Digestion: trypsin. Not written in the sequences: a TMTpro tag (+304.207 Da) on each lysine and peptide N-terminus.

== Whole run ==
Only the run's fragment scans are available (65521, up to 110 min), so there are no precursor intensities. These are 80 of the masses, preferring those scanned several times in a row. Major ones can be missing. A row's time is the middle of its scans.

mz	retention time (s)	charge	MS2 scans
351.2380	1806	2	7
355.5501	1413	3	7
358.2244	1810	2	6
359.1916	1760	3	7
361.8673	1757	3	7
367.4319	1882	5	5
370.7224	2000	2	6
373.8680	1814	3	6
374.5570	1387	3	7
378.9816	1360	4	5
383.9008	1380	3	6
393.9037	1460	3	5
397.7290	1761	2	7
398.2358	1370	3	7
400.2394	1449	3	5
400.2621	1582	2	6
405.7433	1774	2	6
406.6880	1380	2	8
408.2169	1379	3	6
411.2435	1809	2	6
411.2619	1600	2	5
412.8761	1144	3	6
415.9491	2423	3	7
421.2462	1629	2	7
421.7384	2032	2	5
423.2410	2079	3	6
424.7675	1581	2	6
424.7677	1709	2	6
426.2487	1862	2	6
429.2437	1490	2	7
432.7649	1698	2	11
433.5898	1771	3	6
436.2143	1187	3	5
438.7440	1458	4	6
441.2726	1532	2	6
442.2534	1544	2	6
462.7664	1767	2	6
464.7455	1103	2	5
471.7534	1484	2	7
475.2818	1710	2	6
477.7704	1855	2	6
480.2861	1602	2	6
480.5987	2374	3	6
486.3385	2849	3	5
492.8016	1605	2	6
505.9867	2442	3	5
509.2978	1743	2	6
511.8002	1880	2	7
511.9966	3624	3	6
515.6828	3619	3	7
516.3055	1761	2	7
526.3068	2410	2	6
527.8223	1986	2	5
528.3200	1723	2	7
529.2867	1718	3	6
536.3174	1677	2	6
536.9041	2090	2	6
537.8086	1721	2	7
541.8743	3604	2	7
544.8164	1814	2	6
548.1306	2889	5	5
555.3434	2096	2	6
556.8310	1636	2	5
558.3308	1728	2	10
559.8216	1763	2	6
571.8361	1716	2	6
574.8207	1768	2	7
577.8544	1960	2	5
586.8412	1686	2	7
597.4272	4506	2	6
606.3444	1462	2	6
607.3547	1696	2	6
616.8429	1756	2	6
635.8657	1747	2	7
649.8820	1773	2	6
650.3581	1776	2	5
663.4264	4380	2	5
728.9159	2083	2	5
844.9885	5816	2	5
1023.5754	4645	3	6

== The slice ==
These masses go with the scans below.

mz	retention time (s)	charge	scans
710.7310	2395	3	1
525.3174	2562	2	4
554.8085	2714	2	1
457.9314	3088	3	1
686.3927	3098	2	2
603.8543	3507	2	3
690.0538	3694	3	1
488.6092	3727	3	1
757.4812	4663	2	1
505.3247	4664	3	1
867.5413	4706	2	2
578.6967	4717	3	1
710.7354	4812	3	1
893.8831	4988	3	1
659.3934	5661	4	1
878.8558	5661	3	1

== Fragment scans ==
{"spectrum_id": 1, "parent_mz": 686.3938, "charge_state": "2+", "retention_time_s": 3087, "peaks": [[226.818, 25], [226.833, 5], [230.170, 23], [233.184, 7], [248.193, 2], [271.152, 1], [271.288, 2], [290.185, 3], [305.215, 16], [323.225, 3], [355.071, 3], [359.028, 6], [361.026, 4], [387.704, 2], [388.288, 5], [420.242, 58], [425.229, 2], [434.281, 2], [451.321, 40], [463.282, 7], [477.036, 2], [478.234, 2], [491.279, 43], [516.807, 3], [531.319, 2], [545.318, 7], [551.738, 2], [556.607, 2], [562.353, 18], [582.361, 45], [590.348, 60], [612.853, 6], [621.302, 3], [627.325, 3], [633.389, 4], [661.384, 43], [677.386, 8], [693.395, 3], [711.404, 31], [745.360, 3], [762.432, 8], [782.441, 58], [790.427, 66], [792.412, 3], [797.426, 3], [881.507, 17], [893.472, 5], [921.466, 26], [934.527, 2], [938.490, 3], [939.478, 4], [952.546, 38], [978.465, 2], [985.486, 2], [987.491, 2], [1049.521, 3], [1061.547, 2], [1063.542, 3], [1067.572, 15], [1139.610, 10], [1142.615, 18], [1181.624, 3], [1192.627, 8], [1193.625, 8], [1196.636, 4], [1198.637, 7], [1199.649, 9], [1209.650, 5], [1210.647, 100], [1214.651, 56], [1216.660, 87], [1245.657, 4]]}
Explained peaks: 451.321 y1, 582.361 y2, 711.404 y3, 782.441 y4, 881.507 y5, 952.546 y6, 420.242 b1, 491.279 b2, 590.348 b3, 661.384 b4, 790.427 b5, 921.466 b6, 693.395 y3-H2O, 934.527 y6-H2O, 463.282 a2, 562.353 a3, 633.389 a4, 762.432 a5, 893.472 a6, 677.386 p-H2O++, 305.215 cleaved tag
Assignment: DAVAEMK, probability 99%

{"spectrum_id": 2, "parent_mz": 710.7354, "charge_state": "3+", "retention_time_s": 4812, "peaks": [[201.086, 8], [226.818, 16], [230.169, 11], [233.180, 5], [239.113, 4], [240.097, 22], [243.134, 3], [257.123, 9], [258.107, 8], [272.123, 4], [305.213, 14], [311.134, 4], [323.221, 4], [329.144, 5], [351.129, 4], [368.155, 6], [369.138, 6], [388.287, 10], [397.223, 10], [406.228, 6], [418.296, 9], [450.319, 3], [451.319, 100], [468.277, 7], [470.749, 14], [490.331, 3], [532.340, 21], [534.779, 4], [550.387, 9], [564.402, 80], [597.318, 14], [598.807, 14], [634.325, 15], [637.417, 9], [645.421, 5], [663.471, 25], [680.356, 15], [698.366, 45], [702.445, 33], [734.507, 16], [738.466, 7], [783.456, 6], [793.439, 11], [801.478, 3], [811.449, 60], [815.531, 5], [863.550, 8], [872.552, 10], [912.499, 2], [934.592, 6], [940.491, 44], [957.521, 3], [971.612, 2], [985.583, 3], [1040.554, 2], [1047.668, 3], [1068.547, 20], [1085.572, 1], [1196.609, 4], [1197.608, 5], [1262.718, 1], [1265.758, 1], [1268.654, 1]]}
Explained peaks: 451.319 y1, 564.402 y2, 663.471 y3, 734.507 y4, 863.550 y5, 934.592 y6, 468.277 b1, 597.318 b2, 698.366 b3, 811.449 b4, 940.491 b5, 1068.547 b6, 1196.609 b7, 680.356 b3-H2O, 793.439 b4-H2O, 783.456 a4, 912.499 a5, 1040.554 a6, 201.086 AE internal, 240.097 EQ-H2O internal, 243.134 IE internal, 257.123 QQ internal, 258.107 EQ internal, 272.123 AEA internal, 311.134 QAE-H2O internal, 329.144 QAE internal, 305.213 cleaved tag, 1197.608 b7 isotope
Assignment: YETIEQQAEAVIK, probability 99%

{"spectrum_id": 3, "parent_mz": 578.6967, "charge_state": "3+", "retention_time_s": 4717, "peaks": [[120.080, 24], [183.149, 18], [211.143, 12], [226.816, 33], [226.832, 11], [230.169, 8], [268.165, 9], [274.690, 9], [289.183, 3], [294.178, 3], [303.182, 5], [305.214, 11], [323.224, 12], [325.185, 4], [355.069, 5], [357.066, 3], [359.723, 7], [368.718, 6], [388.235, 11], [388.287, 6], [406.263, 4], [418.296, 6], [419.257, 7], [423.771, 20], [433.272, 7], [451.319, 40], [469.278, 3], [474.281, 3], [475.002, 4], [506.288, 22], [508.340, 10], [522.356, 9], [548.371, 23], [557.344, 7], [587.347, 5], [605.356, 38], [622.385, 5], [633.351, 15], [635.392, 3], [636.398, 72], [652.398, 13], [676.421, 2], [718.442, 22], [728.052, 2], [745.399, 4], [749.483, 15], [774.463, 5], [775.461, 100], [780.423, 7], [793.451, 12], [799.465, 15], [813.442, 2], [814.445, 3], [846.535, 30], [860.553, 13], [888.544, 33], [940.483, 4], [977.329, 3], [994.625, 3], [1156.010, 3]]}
Explained peaks: 451.319 y1, 522.356 y2, 636.398 y4, 749.483 y5, 846.535 y6, 423.771 y6++, 419.257 b1, 506.288 b2, 605.356 b3, 718.442 b4, 775.461 b5, 888.544 b6, 587.347 b3-H2O, 860.553 a6, 183.149 LP-CO internal, 211.143 LP internal, 268.165 GLP internal, 325.185 PLGG internal, 305.214 cleaved tag
Assignment: NSVLGLPLGGAK, probability 99%

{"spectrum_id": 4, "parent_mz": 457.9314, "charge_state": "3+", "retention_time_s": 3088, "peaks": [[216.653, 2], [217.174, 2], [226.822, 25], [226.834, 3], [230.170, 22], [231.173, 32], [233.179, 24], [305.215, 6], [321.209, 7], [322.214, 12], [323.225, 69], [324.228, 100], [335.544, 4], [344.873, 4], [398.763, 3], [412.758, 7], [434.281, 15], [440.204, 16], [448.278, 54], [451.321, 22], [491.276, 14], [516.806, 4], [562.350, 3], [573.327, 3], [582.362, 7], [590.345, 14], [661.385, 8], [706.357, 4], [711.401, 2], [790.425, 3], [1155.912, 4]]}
Same neutral mass as scan 1, at another charge and at about the same time. The peaks in common include that scan's b2, b3, b4, b5, y1, y2 and y3.
Explained peaks: 451.321 y1, 582.362 y2, 711.401 y3, 491.276 b2, 590.345 b3, 661.385 b4, 790.425 b5, 562.350 a3, 305.215 cleaved tag
Assignment: DAVAEMK, probability 90%

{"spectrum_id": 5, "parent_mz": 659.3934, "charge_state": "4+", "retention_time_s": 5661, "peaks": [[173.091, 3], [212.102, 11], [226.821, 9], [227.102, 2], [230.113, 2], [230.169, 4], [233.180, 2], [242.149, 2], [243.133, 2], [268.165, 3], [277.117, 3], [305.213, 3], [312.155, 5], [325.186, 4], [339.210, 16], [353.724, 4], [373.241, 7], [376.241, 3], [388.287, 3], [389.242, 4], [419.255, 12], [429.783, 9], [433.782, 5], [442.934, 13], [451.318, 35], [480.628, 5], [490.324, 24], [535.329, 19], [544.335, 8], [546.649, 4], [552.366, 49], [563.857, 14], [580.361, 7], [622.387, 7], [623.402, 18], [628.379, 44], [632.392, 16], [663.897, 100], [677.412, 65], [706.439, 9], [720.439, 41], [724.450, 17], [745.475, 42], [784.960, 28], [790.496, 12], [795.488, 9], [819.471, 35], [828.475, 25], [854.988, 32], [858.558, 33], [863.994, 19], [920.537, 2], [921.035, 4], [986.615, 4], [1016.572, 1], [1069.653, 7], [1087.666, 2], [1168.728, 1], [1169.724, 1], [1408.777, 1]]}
Explained peaks: 451.318 y1, 552.366 y2, 623.402 y3, 724.450 y4, 795.488 y5, 433.782 b2++, 490.324 b3++, 563.857 b4++, 628.379 b5++, 663.897 b6++, 720.439 b7++, 784.960 b8++, 828.475 b9++, 863.994 b10++, 920.537 b11++, 706.439 y4-H2O, 353.724 y4-H2O++, 389.242 y5-H2O++, 819.471 b9-H2O++, 854.988 b10-H2O++, 173.091 AT internal, 243.133 LE internal, 277.117 FE internal, 305.213 cleaved tag, 921.035 b11++ isotope
Assignment: EKIFEALESALATATK, probability 99%
Probable second peptide in the scan: VLDLLQTVIPEK (3+), giving 580.361 y2, 632.392 b3, 677.412 y3, 745.475 b4, 790.496 y4, 858.558 b5, 986.615 b6, 1087.666 b7

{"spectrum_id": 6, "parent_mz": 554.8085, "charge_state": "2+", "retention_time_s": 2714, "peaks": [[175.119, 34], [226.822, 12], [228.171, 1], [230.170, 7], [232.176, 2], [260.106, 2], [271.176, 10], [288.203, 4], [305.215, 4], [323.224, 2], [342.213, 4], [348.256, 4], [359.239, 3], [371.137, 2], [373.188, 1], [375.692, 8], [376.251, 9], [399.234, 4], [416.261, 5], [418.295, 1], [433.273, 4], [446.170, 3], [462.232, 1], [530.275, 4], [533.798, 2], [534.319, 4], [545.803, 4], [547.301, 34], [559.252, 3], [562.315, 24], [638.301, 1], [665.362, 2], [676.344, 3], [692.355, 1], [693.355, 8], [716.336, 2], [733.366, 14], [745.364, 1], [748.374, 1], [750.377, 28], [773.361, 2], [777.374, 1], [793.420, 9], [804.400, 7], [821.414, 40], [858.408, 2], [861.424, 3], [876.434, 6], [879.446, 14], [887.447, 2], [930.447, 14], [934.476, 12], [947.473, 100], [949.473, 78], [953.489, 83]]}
Explained peaks: 175.119 y1, 288.203 y2, 359.239 y3, 416.261 y4, 547.301 y5, 676.344 y6, 733.366 y7, 376.251 b1, 433.273 b2, 562.315 b3, 693.355 b4, 750.377 b5, 821.414 b6, 271.176 y2-NH3, 342.213 y3-NH3, 399.234 y4-NH3, 530.275 y5-NH3, 716.336 y7-NH3, 348.256 a1, 534.319 a3, 665.362 a4, 793.420 a6, 545.803 p-H2O++, 260.106 MGA internal, 373.188 MGAL internal, 305.215 cleaved tag
Assignment: AGEMGALR, probability 99%

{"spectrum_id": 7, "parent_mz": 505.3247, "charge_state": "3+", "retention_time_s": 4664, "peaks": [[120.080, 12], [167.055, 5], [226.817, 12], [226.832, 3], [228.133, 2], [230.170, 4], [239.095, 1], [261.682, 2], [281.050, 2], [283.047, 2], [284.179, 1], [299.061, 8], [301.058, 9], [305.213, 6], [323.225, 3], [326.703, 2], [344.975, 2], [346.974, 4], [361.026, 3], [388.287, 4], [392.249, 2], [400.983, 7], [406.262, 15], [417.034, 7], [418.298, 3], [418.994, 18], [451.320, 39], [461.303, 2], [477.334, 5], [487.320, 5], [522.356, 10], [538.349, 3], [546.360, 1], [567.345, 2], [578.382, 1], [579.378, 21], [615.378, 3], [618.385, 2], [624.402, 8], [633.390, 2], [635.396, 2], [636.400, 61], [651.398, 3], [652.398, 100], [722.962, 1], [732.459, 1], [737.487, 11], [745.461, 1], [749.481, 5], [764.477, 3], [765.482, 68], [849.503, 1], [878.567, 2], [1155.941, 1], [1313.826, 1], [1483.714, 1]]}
Explained peaks: 451.320 y1, 522.356 y2, 261.682 y2++, 579.378 y3, 636.400 y4, 749.481 y5, 406.262 b1, 652.398 b3, 765.482 b4, 878.567 b5, 618.385 y4-H2O, 732.459 y5-NH3, 487.320 b2-H2O, 477.334 a2, 624.402 a3, 737.487 a4, 228.133 IGG internal, 120.080 Imm-F, 305.213 cleaved tag
Assignment: TVFLIGGAK, probability 99%

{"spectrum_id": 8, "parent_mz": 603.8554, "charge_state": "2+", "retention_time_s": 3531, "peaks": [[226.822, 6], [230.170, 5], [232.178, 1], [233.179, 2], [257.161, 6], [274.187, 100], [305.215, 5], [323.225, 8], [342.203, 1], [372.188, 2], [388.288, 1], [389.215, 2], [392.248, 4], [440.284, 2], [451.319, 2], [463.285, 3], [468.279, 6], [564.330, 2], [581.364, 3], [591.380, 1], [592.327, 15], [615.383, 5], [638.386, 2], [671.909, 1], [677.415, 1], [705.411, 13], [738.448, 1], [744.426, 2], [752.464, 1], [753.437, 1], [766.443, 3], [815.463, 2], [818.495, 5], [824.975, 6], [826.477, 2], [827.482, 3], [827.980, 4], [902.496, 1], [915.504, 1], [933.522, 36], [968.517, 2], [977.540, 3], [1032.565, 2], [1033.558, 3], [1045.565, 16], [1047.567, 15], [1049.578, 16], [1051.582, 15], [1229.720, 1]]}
Explained peaks: 274.187 y2, 389.215 y3, 615.383 y5, 744.426 y6, 815.463 y7, 392.248 b1, 463.285 b2, 592.327 b3, 705.411 b4, 818.495 b5, 933.522 b6, 257.161 y2-NH3, 372.188 y3-NH3, 915.504 b6-H2O, 564.330 a3, 677.415 a4, 342.203 LLD internal, 305.215 cleaved tag
Assignment: SAELLDVR, probability 99%

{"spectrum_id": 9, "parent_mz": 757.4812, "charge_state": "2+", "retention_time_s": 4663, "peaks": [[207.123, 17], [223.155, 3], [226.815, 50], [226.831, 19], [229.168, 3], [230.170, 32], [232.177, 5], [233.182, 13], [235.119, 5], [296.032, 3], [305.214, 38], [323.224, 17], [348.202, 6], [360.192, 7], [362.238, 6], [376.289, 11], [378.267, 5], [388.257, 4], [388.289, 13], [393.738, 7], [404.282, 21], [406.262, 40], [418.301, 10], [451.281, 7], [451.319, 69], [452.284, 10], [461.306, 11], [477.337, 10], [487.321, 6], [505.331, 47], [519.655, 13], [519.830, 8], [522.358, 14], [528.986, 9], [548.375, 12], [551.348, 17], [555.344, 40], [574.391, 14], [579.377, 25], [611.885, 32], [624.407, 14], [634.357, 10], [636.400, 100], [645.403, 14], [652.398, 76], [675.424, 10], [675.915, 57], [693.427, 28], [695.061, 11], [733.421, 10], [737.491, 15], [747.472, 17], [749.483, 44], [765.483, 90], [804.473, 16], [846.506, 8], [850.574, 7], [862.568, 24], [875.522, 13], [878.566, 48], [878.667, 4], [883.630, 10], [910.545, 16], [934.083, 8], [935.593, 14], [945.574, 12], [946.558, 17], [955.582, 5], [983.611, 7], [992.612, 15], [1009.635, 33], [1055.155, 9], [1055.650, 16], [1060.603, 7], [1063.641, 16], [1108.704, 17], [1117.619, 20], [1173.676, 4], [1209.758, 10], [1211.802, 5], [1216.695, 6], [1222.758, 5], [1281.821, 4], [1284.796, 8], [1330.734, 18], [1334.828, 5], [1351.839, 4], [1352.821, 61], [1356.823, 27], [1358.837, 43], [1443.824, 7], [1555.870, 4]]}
The same neutral mass as scan 7, at another charge and at about the same time. Shared peaks include scan 7's b3, b4, b5, y1, y2, y3, y4 and y5.
Explained peaks: 451.319 y1, 522.358 y2, 579.377 y3, 636.400 y4, 749.483 y5, 862.568 y6, 1009.635 y7, 1108.704 y8, 406.262 b1, 505.331 b2, 652.398 b3, 765.483 b4, 878.566 b5, 935.593 b6, 992.612 b7, 1063.641 b8, 487.321 b2-H2O, 747.472 b4-H2O, 378.267 a1, 477.337 a2, 624.407 a3, 737.491 a4, 850.574 a5, 305.214 cleaved tag
Assignment: TVFLIGGAK, probability 99%

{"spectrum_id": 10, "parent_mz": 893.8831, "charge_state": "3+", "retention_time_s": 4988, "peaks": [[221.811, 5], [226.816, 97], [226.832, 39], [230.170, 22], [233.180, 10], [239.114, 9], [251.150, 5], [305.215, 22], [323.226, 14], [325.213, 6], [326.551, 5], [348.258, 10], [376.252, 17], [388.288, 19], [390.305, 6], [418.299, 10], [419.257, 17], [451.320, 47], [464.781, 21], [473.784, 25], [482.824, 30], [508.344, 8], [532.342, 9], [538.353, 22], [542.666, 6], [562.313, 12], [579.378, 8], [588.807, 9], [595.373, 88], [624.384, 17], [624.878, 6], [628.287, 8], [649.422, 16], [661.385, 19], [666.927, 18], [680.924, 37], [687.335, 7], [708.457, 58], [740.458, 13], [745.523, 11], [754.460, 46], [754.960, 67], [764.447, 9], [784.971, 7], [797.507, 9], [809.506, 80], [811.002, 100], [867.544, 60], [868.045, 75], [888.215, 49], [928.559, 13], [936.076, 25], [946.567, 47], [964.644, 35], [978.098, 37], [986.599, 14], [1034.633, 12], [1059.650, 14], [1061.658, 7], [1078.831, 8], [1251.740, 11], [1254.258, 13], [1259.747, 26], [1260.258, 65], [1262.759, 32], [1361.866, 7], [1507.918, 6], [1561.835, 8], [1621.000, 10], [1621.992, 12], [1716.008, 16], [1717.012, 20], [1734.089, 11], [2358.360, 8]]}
Explained peaks: 451.320 y1, 538.353 y2, 595.373 y3, 708.457 y4, 809.506 y5, 946.567 y6, 473.784 y6++, 1059.650 y7, 1716.008 y13, 419.257 b1, 532.342 b2, 964.644 b3, 482.824 b3++, 624.384 b6++, 680.924 b7++, 1507.918 b8, 754.460 b8++, 1621.000 b9, 811.002 b9++, 1734.089 b10, 867.544 b10++, 936.076 b11++, 986.599 b12++, 928.559 y6-H2O, 464.781 y6-H2O++, 1034.633 b13-NH3++, 888.215 p-NH3+++, 239.114 HT internal, 251.150 LH internal, 305.215 cleaved tag, 754.960 b8++ isotope, 868.045 b10++ isotope, 1621.992 b9 isotope, 1717.012 y13 isotope
Assignment: NLKPEGIFLLHTIGSK, probability 99%

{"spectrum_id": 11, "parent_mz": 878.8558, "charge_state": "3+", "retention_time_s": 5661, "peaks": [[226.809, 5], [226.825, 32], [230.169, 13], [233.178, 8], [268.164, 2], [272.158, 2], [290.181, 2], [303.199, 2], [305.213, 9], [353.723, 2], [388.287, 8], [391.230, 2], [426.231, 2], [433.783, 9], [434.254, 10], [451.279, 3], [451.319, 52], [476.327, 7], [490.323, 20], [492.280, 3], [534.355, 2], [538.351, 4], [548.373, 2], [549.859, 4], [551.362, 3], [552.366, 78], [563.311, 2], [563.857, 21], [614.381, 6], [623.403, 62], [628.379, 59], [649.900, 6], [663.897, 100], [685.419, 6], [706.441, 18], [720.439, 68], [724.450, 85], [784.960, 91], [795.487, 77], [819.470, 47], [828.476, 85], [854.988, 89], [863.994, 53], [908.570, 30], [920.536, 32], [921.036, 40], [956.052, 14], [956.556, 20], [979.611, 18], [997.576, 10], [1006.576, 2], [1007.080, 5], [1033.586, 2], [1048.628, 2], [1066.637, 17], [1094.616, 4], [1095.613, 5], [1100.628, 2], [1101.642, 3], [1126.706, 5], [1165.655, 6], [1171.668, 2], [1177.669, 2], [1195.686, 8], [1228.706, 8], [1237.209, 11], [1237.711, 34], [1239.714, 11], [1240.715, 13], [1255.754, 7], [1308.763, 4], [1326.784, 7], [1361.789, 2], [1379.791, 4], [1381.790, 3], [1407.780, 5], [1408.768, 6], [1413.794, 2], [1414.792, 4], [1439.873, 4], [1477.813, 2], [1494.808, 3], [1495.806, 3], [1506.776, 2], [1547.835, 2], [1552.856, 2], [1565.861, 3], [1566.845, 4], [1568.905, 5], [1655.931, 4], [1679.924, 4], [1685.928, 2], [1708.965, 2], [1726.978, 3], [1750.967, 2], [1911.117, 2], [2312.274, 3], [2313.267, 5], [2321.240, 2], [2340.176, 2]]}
The same neutral mass as scan 5, in a different charge state and at about the same time. The peaks in common include scan 5's b9++, b10++, b11++, y1, y2, y3, y4 and y5.
Explained peaks: 451.319 y1, 552.366 y2, 623.403 y3, 724.450 y4, 795.487 y5, 908.570 y6, 979.611 y7, 1066.637 y8, 1195.686 y9, 1308.763 y10, 1379.791 y11, 434.254 b1, 433.783 b2++, 490.323 b3++, 1126.706 b4, 563.857 b4++, 1255.754 b5, 628.379 b5++, 1326.784 b6, 663.897 b6++, 1439.873 b7, 720.439 b7++, 1568.905 b8, 784.960 b8++, 1655.931 b9, 828.476 b9++, 1726.978 b10, 863.994 b10++, 920.536 b11++, 1911.117 b12, 956.052 b12++, 1006.576 b13++, 534.355 y2-H2O, 303.199 y3-H2O++, 706.441 y4-H2O, 353.723 y4-H2O++, 1048.628 y8-H2O, 1177.669 y9-H2O, 1361.789 y11-H2O, 819.470 b9-H2O++, 1708.965 b10-H2O, 854.988 b10-H2O++, 997.576 b13-H2O++, 1033.586 b14-NH3++, 272.158 SAL internal, 305.213 cleaved tag, 921.036 b11++ isotope, 956.556 b12++ isotope, 1007.080 b13++ isotope
Assignment: EKIFEALESALATATK, probability 99%

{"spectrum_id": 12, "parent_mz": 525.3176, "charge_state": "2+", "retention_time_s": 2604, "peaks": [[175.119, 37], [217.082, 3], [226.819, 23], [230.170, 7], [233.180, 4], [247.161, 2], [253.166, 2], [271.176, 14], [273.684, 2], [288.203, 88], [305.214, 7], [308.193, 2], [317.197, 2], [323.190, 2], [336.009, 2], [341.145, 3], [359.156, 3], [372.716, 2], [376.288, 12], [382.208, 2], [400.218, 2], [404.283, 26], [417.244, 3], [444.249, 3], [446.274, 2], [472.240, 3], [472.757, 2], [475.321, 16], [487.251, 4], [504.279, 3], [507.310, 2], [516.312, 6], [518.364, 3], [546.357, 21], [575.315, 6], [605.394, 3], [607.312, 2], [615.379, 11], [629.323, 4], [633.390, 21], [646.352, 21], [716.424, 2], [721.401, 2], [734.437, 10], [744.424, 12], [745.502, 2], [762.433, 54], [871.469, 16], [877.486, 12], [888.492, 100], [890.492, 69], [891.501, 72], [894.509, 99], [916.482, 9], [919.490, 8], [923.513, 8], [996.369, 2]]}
Explained peaks: 175.119 y1, 288.203 y2, 417.244 y3, 504.279 y4, 575.315 y5, 646.352 y6, 404.283 b1, 475.321 b2, 546.357 b3, 633.390 b4, 762.433 b5, 271.176 y2-NH3, 400.218 y3-NH3, 487.251 y4-NH3, 629.323 y6-NH3, 615.379 b4-H2O, 744.424 b5-H2O, 376.288 a1, 518.364 a3, 605.394 a4, 734.437 a5, 516.312 p-H2O++, 217.082 SE internal, 359.156 AASE internal, 305.214 cleaved tag
Assignment: VAASELR, probability 99%

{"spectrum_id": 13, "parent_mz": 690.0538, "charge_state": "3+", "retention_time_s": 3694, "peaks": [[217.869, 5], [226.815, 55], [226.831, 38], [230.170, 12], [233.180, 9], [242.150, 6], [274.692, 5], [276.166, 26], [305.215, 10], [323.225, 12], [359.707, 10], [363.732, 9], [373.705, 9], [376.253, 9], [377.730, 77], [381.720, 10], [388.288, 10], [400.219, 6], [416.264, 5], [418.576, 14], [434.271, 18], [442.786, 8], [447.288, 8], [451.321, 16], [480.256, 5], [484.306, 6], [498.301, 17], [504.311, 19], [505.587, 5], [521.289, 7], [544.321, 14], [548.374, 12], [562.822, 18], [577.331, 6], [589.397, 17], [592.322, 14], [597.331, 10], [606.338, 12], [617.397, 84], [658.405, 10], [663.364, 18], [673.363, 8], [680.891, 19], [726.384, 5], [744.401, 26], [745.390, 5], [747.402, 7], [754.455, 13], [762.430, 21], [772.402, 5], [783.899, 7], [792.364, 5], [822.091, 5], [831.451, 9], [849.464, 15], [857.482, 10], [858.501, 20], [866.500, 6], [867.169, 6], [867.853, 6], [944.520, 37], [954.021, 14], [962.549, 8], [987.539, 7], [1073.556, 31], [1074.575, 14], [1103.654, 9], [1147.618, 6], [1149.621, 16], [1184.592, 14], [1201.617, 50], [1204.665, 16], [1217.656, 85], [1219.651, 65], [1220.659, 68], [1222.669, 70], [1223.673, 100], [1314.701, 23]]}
Explained peaks: 416.264 y4, 544.321 y5, 673.363 y6, 744.401 y7, 857.482 y8, 944.520 y9, 1073.556 y10, 1201.617 y11, 1314.701 y12, 726.384 y13++, 376.253 b1, 447.288 b2, 504.311 b3, 617.397 b4, 754.455 b5, 377.730 b5++, 434.271 b6++, 498.301 b7++, 562.822 b8++, 606.338 b9++, 1184.592 y11-NH3, 597.331 b9-H2O++, 589.397 a4, 242.150 AGL internal, 305.215 cleaved tag
Assignment: AAGLHLQESIAEQGALR, probability 99%

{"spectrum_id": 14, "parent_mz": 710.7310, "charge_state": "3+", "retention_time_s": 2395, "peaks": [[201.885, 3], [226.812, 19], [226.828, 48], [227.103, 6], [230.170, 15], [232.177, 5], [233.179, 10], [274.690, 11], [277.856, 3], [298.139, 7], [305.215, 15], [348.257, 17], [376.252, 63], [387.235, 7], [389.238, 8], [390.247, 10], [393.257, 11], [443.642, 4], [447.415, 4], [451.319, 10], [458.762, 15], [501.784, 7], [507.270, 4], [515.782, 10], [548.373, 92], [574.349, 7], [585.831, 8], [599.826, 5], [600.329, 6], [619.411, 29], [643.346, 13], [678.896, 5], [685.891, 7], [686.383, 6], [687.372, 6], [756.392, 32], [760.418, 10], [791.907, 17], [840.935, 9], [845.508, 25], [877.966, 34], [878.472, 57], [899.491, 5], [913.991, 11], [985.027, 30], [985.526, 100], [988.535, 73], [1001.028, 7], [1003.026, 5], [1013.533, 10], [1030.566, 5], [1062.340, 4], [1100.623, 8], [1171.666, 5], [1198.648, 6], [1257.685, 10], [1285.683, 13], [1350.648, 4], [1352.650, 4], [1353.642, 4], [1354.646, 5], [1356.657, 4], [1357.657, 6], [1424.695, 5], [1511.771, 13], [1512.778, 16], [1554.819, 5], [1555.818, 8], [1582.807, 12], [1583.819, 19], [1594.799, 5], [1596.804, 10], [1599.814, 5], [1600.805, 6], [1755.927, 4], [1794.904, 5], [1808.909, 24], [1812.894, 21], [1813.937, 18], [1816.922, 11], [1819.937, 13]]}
Explained peaks: 451.319 y1, 548.373 y2, 274.690 y2++, 619.411 y3, 845.508 y5, 1100.623 y8, 685.891 y10++, 877.966 y14++, 376.252 b1, 574.349 b3, 760.418 b5, 458.762 b6++, 1030.566 b7, 515.782 b7++, 1198.648 b9, 599.826 b9++, 1285.683 b10, 643.346 b10++, 1511.771 b12, 756.392 b12++, 1582.807 b13, 791.907 b13++, 899.491 b6-NH3, 1013.533 b7-NH3, 507.270 b7-NH3++, 348.257 a1, 1257.685 a10, 1554.819 a13, 298.139 PEA internal, 305.215 cleaved tag, 600.329 b9++ isotope, 878.472 y14++ isotope, 1512.778 b12 isotope, 1555.818 a13 isotope, 1583.819 b13 isotope
Assignment: APTGERNPASPEAPK, probability 99%

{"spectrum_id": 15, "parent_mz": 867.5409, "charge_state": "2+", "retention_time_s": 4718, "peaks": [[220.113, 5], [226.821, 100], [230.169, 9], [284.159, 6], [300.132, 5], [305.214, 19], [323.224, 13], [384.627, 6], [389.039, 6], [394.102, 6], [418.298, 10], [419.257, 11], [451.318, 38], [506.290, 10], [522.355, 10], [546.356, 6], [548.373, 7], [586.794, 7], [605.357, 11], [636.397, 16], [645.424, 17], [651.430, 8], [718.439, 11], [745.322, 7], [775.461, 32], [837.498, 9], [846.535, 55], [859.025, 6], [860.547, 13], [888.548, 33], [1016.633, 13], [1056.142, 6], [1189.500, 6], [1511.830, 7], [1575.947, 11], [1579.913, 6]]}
The same neutral mass as scan 3, at another charge and at about the same time. Recurring here: that scan's b3, b4, b5, b6, y1, y2, y4 and y6.
Explained peaks: 451.318 y1, 522.355 y2, 636.397 y4, 846.535 y6, 1016.633 y8, 419.257 b1, 506.290 b2, 605.357 b3, 718.439 b4, 775.461 b5, 888.548 b6, 860.547 a6, 859.025 p-NH3++, 305.214 cleaved tag
Assignment: NSVLGLPLGGAK, probability 99%

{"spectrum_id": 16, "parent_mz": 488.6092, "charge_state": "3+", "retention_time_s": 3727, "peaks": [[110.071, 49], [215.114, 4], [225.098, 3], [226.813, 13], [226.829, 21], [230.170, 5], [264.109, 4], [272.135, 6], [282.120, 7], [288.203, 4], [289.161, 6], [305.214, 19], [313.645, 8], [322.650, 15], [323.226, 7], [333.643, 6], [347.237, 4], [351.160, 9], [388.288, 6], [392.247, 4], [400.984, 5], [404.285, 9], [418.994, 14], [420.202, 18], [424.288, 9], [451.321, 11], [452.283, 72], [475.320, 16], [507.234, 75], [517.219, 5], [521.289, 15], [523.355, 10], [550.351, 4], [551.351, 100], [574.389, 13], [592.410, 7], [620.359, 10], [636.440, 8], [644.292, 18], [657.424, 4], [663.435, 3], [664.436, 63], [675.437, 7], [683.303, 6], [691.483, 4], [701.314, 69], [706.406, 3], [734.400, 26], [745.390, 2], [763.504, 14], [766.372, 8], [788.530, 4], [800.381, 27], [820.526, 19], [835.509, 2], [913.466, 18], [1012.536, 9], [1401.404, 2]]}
Explained peaks: 289.161 y3, 420.202 y4, 507.234 y5, 644.292 y6, 322.650 y6++, 701.314 y7, 351.160 y7++, 800.381 y8, 913.466 y9, 1012.536 y10, 452.283 b1, 551.351 b2, 664.436 b3, 763.504 b4, 820.526 b5, 215.114 y2-NH3, 272.135 y3-NH3, 313.645 y6-H2O++, 683.303 y7-H2O, 424.288 a1, 523.355 a2, 636.440 a3, 225.098 HS internal, 264.109 GHS-H2O internal, 282.120 GHS internal, 110.071 Imm-H, 305.214 cleaved tag
Assignment: FVLVGHSMGGR, probability 99%

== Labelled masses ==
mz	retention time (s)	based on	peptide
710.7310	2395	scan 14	APTGERNPASPEAPK
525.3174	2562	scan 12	VAASELR
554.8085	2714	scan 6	AGEMGALR
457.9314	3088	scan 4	DAVAEMK
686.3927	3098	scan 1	DAVAEMK
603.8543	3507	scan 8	SAELLDVR
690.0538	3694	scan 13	AAGLHLQESIAEQGALR
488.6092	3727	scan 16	FVLVGHSMGGR
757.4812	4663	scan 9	TVFLIGGAK
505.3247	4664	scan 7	TVFLIGGAK
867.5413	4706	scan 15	NSVLGLPLGGAK
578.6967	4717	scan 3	NSVLGLPLGGAK
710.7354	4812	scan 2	YETIEQQAEAVIK
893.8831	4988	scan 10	NLKPEGIFLLHTIGSK
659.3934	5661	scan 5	EKIFEALESALATATK
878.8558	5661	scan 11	EKIFEALESALATATK